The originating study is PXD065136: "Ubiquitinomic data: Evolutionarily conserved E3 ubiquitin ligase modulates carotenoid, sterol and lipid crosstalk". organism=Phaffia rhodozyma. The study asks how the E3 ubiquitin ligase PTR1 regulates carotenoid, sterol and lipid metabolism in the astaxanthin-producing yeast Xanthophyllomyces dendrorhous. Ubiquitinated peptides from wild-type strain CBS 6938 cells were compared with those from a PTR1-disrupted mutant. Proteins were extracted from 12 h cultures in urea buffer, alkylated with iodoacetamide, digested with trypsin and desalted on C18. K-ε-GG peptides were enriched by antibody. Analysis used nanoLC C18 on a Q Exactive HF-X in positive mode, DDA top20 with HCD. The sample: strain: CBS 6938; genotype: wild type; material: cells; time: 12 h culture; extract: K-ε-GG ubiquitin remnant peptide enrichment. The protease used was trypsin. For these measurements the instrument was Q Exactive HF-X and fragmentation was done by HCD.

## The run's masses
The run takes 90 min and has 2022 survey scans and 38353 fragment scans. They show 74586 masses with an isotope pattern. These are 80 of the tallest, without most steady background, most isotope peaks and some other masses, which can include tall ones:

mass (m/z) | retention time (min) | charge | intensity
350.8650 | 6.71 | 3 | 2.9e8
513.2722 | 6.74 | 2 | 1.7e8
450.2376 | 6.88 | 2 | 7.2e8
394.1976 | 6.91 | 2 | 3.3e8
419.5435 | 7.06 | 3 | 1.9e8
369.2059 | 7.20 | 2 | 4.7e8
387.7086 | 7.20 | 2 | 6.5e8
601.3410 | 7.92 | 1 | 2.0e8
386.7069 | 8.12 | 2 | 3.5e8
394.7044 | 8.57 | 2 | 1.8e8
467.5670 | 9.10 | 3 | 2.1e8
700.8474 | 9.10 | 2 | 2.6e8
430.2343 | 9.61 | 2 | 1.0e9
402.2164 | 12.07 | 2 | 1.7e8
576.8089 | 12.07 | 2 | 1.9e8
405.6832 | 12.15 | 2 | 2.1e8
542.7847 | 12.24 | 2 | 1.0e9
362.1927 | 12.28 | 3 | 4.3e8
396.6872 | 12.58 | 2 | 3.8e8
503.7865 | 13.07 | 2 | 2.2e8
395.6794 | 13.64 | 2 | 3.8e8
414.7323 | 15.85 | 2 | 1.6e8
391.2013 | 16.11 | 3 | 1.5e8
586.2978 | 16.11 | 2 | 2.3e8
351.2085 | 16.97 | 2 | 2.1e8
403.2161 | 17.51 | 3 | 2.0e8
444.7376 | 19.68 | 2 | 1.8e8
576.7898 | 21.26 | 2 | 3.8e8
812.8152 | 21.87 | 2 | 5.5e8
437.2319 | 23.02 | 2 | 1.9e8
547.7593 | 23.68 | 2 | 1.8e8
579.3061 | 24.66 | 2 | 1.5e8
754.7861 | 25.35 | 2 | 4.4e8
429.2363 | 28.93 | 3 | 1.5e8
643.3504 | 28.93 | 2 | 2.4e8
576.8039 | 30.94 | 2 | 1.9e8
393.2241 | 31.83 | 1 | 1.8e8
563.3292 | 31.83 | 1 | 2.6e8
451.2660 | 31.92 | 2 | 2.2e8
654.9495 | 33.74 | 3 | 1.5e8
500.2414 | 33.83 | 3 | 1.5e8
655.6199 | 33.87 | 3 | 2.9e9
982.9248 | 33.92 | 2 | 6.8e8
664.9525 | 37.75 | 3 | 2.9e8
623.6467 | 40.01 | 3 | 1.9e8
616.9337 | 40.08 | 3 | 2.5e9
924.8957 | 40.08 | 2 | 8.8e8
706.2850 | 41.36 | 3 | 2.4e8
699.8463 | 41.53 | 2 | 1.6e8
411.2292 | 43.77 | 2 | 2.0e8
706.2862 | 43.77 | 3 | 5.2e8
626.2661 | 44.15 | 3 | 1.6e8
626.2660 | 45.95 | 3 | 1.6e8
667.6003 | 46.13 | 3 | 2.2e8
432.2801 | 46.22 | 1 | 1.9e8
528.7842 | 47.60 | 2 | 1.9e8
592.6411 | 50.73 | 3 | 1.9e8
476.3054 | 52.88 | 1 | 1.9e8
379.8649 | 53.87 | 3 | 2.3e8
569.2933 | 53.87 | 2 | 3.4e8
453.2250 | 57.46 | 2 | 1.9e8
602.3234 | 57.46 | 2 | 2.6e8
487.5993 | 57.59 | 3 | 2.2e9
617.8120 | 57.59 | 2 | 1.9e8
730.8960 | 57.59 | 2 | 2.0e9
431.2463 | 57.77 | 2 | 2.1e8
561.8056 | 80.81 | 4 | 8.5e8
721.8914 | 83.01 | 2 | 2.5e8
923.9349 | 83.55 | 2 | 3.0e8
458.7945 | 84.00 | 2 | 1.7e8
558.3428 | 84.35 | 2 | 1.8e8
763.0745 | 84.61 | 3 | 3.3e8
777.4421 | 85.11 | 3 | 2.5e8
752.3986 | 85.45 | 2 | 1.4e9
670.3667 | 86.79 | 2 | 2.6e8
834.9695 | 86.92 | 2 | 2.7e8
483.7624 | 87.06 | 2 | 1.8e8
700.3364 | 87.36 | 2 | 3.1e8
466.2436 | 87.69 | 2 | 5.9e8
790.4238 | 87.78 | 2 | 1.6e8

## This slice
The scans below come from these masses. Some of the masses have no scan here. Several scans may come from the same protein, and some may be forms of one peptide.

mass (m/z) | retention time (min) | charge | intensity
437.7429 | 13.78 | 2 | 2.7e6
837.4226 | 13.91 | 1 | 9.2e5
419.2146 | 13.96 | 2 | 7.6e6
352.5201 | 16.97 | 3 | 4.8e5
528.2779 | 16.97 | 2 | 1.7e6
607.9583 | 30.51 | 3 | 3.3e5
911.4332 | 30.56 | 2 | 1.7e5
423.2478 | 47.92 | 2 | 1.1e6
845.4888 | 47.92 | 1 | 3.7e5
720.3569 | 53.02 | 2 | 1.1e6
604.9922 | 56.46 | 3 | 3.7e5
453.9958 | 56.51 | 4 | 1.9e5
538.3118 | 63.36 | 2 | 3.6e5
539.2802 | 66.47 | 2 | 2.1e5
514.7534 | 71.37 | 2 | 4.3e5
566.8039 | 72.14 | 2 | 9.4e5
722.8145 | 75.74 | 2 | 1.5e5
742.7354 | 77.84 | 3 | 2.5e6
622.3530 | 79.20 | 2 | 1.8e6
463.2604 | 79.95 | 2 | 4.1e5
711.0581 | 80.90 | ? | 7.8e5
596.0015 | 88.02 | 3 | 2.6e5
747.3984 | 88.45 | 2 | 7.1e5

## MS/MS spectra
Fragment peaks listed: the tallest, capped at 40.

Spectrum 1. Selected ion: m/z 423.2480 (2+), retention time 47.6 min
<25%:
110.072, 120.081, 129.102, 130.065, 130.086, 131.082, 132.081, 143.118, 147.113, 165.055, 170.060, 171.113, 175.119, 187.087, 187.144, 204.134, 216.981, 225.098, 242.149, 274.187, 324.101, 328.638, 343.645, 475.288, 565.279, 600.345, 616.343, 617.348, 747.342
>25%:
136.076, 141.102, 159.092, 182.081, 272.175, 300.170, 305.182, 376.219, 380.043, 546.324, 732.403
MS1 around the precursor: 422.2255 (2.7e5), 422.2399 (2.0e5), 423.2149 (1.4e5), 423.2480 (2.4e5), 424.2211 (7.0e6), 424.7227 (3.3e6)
ID: LWAVATGK [secure, 99%]
Protein: Eukaryotic translation initiation factor 3 subunit I (TIF34, A0A0F7SN73, Phaffia rhodozyma)
What each peak is: y1-H2O 129.102 | y1-NH3 130.086 | int(AV-CO) 143.118 | y1 147.113 | immonium W 159.092 | int(AV) 171.113 | y2 204.134 | int(AVA) 242.149 | a2 272.175 | b2 300.170 | y3 305.182 | y4 376.219 | y5 475.288 | y6 546.324 | y7 732.403

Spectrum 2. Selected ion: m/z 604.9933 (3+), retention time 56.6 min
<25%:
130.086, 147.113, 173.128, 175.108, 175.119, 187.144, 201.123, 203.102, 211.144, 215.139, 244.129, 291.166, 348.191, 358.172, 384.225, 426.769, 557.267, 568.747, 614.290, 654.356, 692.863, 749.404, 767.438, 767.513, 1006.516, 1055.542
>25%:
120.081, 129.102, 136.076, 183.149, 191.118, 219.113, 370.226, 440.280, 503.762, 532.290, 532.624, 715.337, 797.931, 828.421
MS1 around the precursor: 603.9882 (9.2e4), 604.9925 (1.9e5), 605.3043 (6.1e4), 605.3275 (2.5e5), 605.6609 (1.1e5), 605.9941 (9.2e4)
ID: FAPLSK(+114.04)NIITGHESGK [secure, 99%]
Protein: Eukaryotic translation initiation factor 3 subunit I (TIF34, A0A0F7SN73, Phaffia rhodozyma)
What each peak is: immonium F 120.081 | y1-H2O 129.102 | y1-NH3 130.086 | y1 147.113 | int(LS-CO) 173.128 | int(PL-CO) 183.149 | int(IT-CO) 187.144 | a2 191.118 | int(LS) 201.123 | int(PL) 211.144 | int(IT) 215.139 | b2 219.113 | y3 291.166 | y7++ 358.172 | y14+++ 532.290 | y14+++ 13C 532.624 | y5 557.267 | y6 614.290 | int(PLSK(+114.04)N) 654.356 | y12++ 692.863 | y7 715.337 | y13++ 749.404 | int(PLSK(+114.04)NI) 767.438 | y14++ 797.931 | y8 828.421 | y10 1055.542

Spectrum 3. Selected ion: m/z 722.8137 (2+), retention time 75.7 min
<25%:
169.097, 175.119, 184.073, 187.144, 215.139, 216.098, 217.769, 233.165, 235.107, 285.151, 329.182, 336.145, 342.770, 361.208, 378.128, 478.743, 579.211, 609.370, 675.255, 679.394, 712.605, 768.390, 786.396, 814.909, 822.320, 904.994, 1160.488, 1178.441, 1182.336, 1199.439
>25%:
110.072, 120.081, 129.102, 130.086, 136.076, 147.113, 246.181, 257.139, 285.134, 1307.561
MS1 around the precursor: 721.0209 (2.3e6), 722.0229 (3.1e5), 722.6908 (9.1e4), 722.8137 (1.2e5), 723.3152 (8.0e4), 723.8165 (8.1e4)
ID: HFC(+57.02)TEFFDDVK [secure, 99%]
Protein: Glycerol-3-phosphate dehydrogenase [NAD(+)] (A0A0F7SKA4, Phaffia rhodozyma)
What each peak is: immonium H 110.072 | immonium F 120.081 | y1-H2O 129.102 | y1-NH3 130.086 | y1 147.113 | y2 246.181 | a2 257.139 | b2 285.134 | y3 361.208 | int(FDD) 378.128 | b5 675.255 | b6 822.320 | y9 1160.488 | b9 1199.439 | y10 1307.561

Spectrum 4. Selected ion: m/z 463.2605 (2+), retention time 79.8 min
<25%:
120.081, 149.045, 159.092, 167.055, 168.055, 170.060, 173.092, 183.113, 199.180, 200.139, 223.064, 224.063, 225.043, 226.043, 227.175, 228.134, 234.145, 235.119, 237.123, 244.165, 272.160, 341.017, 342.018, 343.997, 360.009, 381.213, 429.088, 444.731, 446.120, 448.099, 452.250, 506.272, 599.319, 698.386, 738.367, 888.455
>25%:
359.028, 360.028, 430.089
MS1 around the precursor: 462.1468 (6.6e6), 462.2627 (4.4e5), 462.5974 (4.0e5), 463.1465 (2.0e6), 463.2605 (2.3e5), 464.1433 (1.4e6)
ID: NLVFAFSK [probable, 90%]
Protein: Nuclear transport receptor Karyopherin-beta2/Transportin (Importin beta superfamily) (A0A0F7SQ57, Phaffia rhodozyma)
What each peak is: immonium F 120.081 | a2 200.139 | b2 228.134 | y2 234.145 | y3 381.213 | y4 452.250 | y5 599.319 | y6 698.386

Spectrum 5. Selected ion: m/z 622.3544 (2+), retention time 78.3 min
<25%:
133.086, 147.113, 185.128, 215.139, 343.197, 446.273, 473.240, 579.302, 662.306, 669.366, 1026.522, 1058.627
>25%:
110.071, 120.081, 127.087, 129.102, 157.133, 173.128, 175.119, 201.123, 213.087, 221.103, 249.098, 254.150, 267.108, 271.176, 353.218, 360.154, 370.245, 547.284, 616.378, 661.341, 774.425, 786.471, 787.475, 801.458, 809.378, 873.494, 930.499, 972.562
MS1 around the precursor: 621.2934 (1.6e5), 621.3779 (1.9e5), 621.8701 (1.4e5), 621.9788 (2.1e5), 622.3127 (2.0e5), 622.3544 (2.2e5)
ID: SLLENAAVTIGR [secure, 99%]
Protein: Nuclear transport receptor Karyopherin-beta2/Transportin (Importin beta superfamily) (A0A0F7SQ57, Phaffia rhodozyma)
What each peak is: a2 173.128 | y1 175.119 | b2 201.123 | y4 446.273 | y6 616.378 | y8 801.458 | y9 930.499

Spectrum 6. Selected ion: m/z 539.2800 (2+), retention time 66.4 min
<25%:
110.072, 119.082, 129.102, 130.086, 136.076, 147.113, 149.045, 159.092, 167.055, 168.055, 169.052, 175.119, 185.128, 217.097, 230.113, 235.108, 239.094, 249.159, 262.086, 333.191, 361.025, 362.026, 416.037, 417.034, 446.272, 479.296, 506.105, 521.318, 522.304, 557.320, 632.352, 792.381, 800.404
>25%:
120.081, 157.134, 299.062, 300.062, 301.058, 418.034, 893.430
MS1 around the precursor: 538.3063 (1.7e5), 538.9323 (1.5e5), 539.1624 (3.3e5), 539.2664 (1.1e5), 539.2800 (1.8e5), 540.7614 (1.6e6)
ID: AITC(+57.02)WTIGR [secure, 99%]
Protein: Nuclear transport receptor Karyopherin-beta2/Transportin (Importin beta superfamily) (A0A0F7SQ57, Phaffia rhodozyma)
What each peak is: a2 157.134 | immonium W 159.092 | y1 175.119 | b2 185.128 | y4 446.272 | y5 632.352 | y6 792.381 | y7 893.430

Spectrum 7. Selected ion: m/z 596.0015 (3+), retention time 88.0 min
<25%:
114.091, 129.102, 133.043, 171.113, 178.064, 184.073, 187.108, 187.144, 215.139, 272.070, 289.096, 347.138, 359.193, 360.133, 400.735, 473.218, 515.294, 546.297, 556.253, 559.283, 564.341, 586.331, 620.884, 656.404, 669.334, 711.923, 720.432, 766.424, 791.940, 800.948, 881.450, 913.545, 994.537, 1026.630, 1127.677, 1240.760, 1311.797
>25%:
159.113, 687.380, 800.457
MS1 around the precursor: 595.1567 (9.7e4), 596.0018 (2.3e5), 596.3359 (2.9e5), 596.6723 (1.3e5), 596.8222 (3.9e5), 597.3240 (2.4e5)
ID: SVC(+57.02)QALTLLLTARPDK [secure, 99%]
Protein: Nuclear transport receptor Karyopherin-beta2/Transportin (Importin beta superfamily) (A0A0F7SQ57, Phaffia rhodozyma)
What each peak is: y1-H2O 129.102 | immonium C(cam) 133.043 | a2 159.113 | b2 187.108 | int(LT-CO) 187.144 | int(LT) 215.139 | int(C(+57.02)Q) 289.096 | b3 347.138 | y3 359.193 | int(C(+57.02)QA) 360.133 | y7++ 400.735 | int(C(+57.02)QAL) 473.218 | y4 515.294 | y10++ 564.341 | y5 586.331 | y11++ 620.884 | y12++ 656.404 | y6 687.380 | y13-NH3++ 711.923 | y13++ 720.432 | y14-NH3++ 791.940 | y7 800.457 | y8 913.545 | y9 1026.630 | y10 1127.677 | y11 1240.760 | y12 1311.797

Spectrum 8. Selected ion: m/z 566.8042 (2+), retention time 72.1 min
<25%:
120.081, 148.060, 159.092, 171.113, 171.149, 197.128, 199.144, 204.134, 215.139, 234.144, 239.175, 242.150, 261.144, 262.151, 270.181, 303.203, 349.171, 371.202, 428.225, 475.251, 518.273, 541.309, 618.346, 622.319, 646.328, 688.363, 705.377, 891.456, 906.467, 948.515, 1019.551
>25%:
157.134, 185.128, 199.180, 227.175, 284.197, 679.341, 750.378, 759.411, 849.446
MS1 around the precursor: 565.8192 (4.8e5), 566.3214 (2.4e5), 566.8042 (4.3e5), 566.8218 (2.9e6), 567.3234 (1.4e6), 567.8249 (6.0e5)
ID: GAIWSVAVDSK [probable, 90%]
Protein: Eukaryotic translation initiation factor 3 subunit I (TIF34, A0A0F7SN73, Phaffia rhodozyma)
What each peak is: immonium W 159.092 | y2 234.144 | b3 242.150 | y3 349.171 | b4 428.225 | y6 618.346 | y7 705.377 | y8 891.456

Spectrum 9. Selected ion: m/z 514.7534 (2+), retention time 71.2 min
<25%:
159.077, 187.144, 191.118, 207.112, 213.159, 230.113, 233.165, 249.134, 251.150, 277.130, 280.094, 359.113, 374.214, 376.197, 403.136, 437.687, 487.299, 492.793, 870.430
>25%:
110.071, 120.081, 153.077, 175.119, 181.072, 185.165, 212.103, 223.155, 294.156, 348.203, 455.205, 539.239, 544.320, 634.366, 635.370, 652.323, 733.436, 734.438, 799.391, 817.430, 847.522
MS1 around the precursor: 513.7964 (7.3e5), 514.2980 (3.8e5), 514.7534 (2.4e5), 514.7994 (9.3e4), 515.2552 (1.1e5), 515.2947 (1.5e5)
ID: ASAFLGFC(+57.02)R [secure, 99%]
Protein: Nuclear transport receptor Karyopherin-beta2/Transportin (Importin beta superfamily) (A0A0F7SQ57, Phaffia rhodozyma)
What each peak is: immonium F 120.081 | b2 159.077 | y1 175.119 | b3-H2O 212.103 | b3 230.113 | y4 539.239 | y5 652.323 | y6 799.391 | y7 870.430

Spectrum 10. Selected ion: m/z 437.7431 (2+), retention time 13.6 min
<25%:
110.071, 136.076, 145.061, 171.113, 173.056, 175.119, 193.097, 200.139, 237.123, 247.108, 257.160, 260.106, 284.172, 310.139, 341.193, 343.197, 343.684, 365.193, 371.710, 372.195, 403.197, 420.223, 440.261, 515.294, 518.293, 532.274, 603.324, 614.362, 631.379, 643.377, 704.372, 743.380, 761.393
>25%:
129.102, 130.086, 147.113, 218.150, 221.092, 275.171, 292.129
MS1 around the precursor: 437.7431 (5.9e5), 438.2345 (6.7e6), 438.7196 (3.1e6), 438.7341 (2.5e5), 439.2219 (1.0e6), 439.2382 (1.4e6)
ID: LGTYVGHK [secure, 99%]
Protein: Eukaryotic translation initiation factor 3 subunit I (TIF34, A0A0F7SN73, Phaffia rhodozyma)
What each peak is: immonium H 110.071 | y1-H2O 129.102 | y1-NH3 130.086 | immonium Y 136.076 | y1 147.113 | b2 171.113 | y2 284.172 | y3 341.193 | y6-H2O++ 343.684 | y7-H2O++ 372.195 | y4 440.261 | y5 603.324 | y6 704.372 | y7-H2O 743.380 | y7 761.393

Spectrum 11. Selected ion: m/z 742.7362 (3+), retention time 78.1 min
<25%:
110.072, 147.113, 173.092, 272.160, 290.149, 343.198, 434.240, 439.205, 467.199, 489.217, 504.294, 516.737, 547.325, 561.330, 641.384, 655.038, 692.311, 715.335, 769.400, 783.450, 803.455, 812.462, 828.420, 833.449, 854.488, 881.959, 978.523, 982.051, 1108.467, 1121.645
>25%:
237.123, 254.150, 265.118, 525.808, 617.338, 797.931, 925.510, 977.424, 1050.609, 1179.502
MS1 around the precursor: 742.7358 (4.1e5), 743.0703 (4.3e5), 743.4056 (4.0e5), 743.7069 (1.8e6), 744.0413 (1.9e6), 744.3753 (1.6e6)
Against scan 2, this peptide measures about 413.23 Da heavier. Recurring here: scan 2's y1, y7, y8 and y14++.
ID: ATVAAFAPLSK(+114.04)NIITGHESGK [probable, 90%]
Protein: Eukaryotic translation initiation factor 3 subunit I (TIF34, A0A0F7SN73, Phaffia rhodozyma)
What each peak is: immonium H 110.072 | y1 147.113 | b2 173.092 | b3-H2O 254.150 | b3 272.160 | int(AAF) 290.149 | b4 343.198 | y7 715.335 | y14++ 797.931 | y8 828.420 | y15++ 833.449
Further peaks fit a co-eluting peptide: ANSGHPGAPMGMAPVAHVLWTK [z=3] - y3 434.240 | b5 467.199 | y4 547.325 | b8 692.311 | y6 783.450 | y7 854.488 | b11 977.424 | y9 1050.609 | b12 1108.467 | y10 1121.645 | b13 1179.502

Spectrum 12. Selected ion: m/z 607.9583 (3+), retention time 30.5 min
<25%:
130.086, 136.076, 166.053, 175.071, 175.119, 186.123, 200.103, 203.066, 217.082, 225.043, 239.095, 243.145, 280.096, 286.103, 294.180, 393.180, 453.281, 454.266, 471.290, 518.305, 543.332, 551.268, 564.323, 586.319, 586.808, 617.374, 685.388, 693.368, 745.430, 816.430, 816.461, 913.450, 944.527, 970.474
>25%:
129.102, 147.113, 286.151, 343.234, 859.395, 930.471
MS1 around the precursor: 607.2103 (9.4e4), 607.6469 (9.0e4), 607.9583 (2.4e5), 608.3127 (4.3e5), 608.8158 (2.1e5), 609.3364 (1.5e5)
ID: DSTSDDSAVQAQVTK(+114.04)R [probable, 90%]
Protein: Nuclear transport receptor Karyopherin-beta2/Transportin (Importin beta superfamily) (A0A0F7SQ57, Phaffia rhodozyma)
What each peak is: a2 175.071 | y1 175.119 | b2 203.066 | b3-H2O 286.103 | y3 518.305 | y4 617.374 | y5 745.430 | y6 816.461 | y7 944.527

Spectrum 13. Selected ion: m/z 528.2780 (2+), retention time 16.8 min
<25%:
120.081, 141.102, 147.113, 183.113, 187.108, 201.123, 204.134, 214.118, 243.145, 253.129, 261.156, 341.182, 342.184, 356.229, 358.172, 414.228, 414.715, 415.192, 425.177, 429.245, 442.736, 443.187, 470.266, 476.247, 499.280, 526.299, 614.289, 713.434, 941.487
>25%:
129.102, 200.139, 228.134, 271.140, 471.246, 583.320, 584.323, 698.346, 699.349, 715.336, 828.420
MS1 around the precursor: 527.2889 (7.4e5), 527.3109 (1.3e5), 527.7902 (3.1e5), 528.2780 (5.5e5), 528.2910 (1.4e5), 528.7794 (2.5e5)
Compared with scan 2, this peptide measures about 757.42 Da lighter. Shared peaks include that scan's y1, y6, y7, y7++ and y8.
ID: NIITGHESGK [secure, 99%]
Protein: Eukaryotic translation initiation factor 3 subunit I (TIF34, A0A0F7SN73, Phaffia rhodozyma)
What each peak is: y1-H2O 129.102 | y1 147.113 | y2-NH3 187.108 | a2 200.139 | y2 204.134 | b2 228.134 | y7++ 358.172 | y8++ 414.715 | int(TGHE) 425.177 | y6 614.289 | y7 715.336 | y8 828.420
Further peaks fit a co-eluting peptide: ILKDGPPAGGK [z=2] - y3 261.156 | y5 429.245 | y6 526.299 | y7 583.320 | y8 698.346

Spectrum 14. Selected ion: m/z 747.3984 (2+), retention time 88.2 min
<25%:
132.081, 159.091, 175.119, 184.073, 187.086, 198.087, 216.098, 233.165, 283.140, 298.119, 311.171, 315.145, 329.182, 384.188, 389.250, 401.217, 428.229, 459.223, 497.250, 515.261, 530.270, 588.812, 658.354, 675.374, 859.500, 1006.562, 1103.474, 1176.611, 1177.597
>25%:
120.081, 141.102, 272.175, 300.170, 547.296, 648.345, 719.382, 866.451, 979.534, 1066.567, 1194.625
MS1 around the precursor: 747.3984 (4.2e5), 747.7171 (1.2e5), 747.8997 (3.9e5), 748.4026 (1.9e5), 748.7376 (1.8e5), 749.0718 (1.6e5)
ID: LWQSLFATPQFR [secure, 99%]
Protein: Glycerol-3-phosphate dehydrogenase [NAD(+)] (A0A0F7SKA4, Phaffia rhodozyma)
What each peak is: immonium F 120.081 | immonium W 159.091 | y1 175.119 | int(QS-H2O) 198.087 | int(QS) 216.098 | a2 272.175 | b2 300.170 | int(QSL-H2O) 311.171 | int(WQ) 315.145 | int(QSL) 329.182 | b3 428.229 | b4-H2O 497.250 | b4 515.261 | y4-NH3 530.270 | y4 547.296 | y10-H2O++ 588.812 | y5 648.345 | y6 719.382 | y7 866.451 | y8 979.534 | y9 1066.567 | y10-H2O 1176.611 | y10-NH3 1177.597 | y10 1194.625

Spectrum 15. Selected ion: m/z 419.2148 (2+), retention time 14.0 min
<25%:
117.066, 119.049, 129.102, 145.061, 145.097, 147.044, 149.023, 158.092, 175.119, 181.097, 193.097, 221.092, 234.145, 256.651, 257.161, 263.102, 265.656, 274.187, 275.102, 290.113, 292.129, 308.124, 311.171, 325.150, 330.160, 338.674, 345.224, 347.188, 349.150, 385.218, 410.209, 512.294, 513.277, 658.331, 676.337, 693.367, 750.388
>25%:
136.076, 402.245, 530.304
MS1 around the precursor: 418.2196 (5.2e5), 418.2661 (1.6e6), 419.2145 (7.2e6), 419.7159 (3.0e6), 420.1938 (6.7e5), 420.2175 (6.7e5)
ID: SGYQGAVR [secure, 99%]
Protein: Eukaryotic translation initiation factor 3 subunit I (TIF34, A0A0F7SN73, Phaffia rhodozyma)
What each peak is: a2 117.066 | immonium Y 136.076 | b2 145.061 | y1-NH3 158.092 | y1 175.119 | int(GY-CO) 193.097 | int(GY) 221.092 | y2-NH3 257.161 | y5++ 265.656 | y2 274.187 | b3-H2O 290.113 | int(YQ) 292.129 | b3 308.124 | y6-NH3++ 338.674 | y3 345.224 | y6++ 347.188 | int(GYQ) 349.150 | y4-NH3 385.218 | y4 402.245 | parent-H2O++ 410.209 | y5-NH3 513.277 | y5 530.304 | y6-NH3 676.337 | y6 693.367 | y7 750.388

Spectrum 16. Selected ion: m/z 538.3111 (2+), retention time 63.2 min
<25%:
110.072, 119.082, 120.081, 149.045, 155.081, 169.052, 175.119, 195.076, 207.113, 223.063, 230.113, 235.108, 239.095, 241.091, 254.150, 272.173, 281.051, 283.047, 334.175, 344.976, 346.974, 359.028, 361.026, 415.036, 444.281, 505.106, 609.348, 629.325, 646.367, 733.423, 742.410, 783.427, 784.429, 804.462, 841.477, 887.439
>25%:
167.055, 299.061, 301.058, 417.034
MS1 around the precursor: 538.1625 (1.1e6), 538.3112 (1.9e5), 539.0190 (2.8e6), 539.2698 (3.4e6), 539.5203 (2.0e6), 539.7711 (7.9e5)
ID: ATVAAFAPLSK [probable, 90%]
Protein: Eukaryotic translation initiation factor 3 subunit I (TIF34, A0A0F7SN73, Phaffia rhodozyma)
What each peak is: immonium F 120.081 | b2-H2O 155.081 | b3-H2O 254.150 | y4 444.281 | y7 733.423 | y8 804.462

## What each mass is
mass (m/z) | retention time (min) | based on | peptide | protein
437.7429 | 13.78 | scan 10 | LGTYVGHK | TIF34
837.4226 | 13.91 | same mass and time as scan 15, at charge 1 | SGYQGAVR | TIF34
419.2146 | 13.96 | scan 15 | SGYQGAVR | TIF34
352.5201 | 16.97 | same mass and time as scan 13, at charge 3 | NIITGHESGK | TIF34
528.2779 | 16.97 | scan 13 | NIITGHESGK | TIF34
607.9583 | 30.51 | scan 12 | DSTSDDSAVQAQVTK(+114.04)R | Nuclear transport receptor Karyopherin-beta2/Transportin (Importin beta superfamily) (A0A0F7SQ57)
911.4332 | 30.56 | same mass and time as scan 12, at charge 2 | DSTSDDSAVQAQVTK(+114.04)R | Nuclear transport receptor Karyopherin-beta2/Transportin (Importin beta superfamily) (A0A0F7SQ57)
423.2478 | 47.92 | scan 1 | LWAVATGK | TIF34
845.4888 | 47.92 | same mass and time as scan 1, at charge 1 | LWAVATGK | TIF34
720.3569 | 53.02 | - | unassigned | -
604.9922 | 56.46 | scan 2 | FAPLSK(+114.04)NIITGHESGK | TIF34
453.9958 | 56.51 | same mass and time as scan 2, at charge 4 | FAPLSK(+114.04)NIITGHESGK | TIF34
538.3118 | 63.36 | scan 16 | ATVAAFAPLSK | TIF34
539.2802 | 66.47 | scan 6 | AITC(+57.02)WTIGR | Nuclear transport receptor Karyopherin-beta2/Transportin (Importin beta superfamily) (A0A0F7SQ57)
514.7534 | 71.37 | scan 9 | ASAFLGFC(+57.02)R | Nuclear transport receptor Karyopherin-beta2/Transportin (Importin beta superfamily) (A0A0F7SQ57)
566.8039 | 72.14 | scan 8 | GAIWSVAVDSK | TIF34
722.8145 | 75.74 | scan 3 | HFC(+57.02)TEFFDDVK | Glycerol-3-phosphate dehydrogenase [NAD(+)] (A0A0F7SKA4)
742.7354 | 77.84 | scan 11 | ATVAAFAPLSK(+114.04)NIITGHESGK | TIF34
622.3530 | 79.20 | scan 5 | SLLENAAVTIGR | Nuclear transport receptor Karyopherin-beta2/Transportin (Importin beta superfamily) (A0A0F7SQ57)
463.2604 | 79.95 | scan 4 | NLVFAFSK | Nuclear transport receptor Karyopherin-beta2/Transportin (Importin beta superfamily) (A0A0F7SQ57)
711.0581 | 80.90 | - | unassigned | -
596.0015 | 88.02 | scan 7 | SVC(+57.02)QALTLLLTARPDK | Nuclear transport receptor Karyopherin-beta2/Transportin (Importin beta superfamily) (A0A0F7SQ57)
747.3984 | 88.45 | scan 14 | LWQSLFATPQFR | Glycerol-3-phosphate dehydrogenase [NAD(+)] (A0A0F7SKA4)

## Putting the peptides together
- Scans 1, 2, 8, 10, 11, 13, 15 and 16: 8 peptides of Eukaryotic translation initiation factor 3 subunit I (TIF34, A0A0F7SN73, Phaffia rhodozyma). These scans cover residues 45-63, 78-85, 116-123 and 150-170 of its 333 residues.
- Scans 3 and 14: 2 peptides of Glycerol-3-phosphate dehydrogenase [NAD(+)] (A0A0F7SKA4, Phaffia rhodozyma). These scans cover residues 183-194 and 271-281 of its 368 residues.
- Scans 4, 5, 6, 7, 9 and 12: 6 peptides of Nuclear transport receptor Karyopherin-beta2/Transportin (Importin beta superfamily) (A0A0F7SQ57, Phaffia rhodozyma). These scans cover residues 19-34, 232-247, 473-481, 546-553, 812-823 and 857-865 of its 935 residues.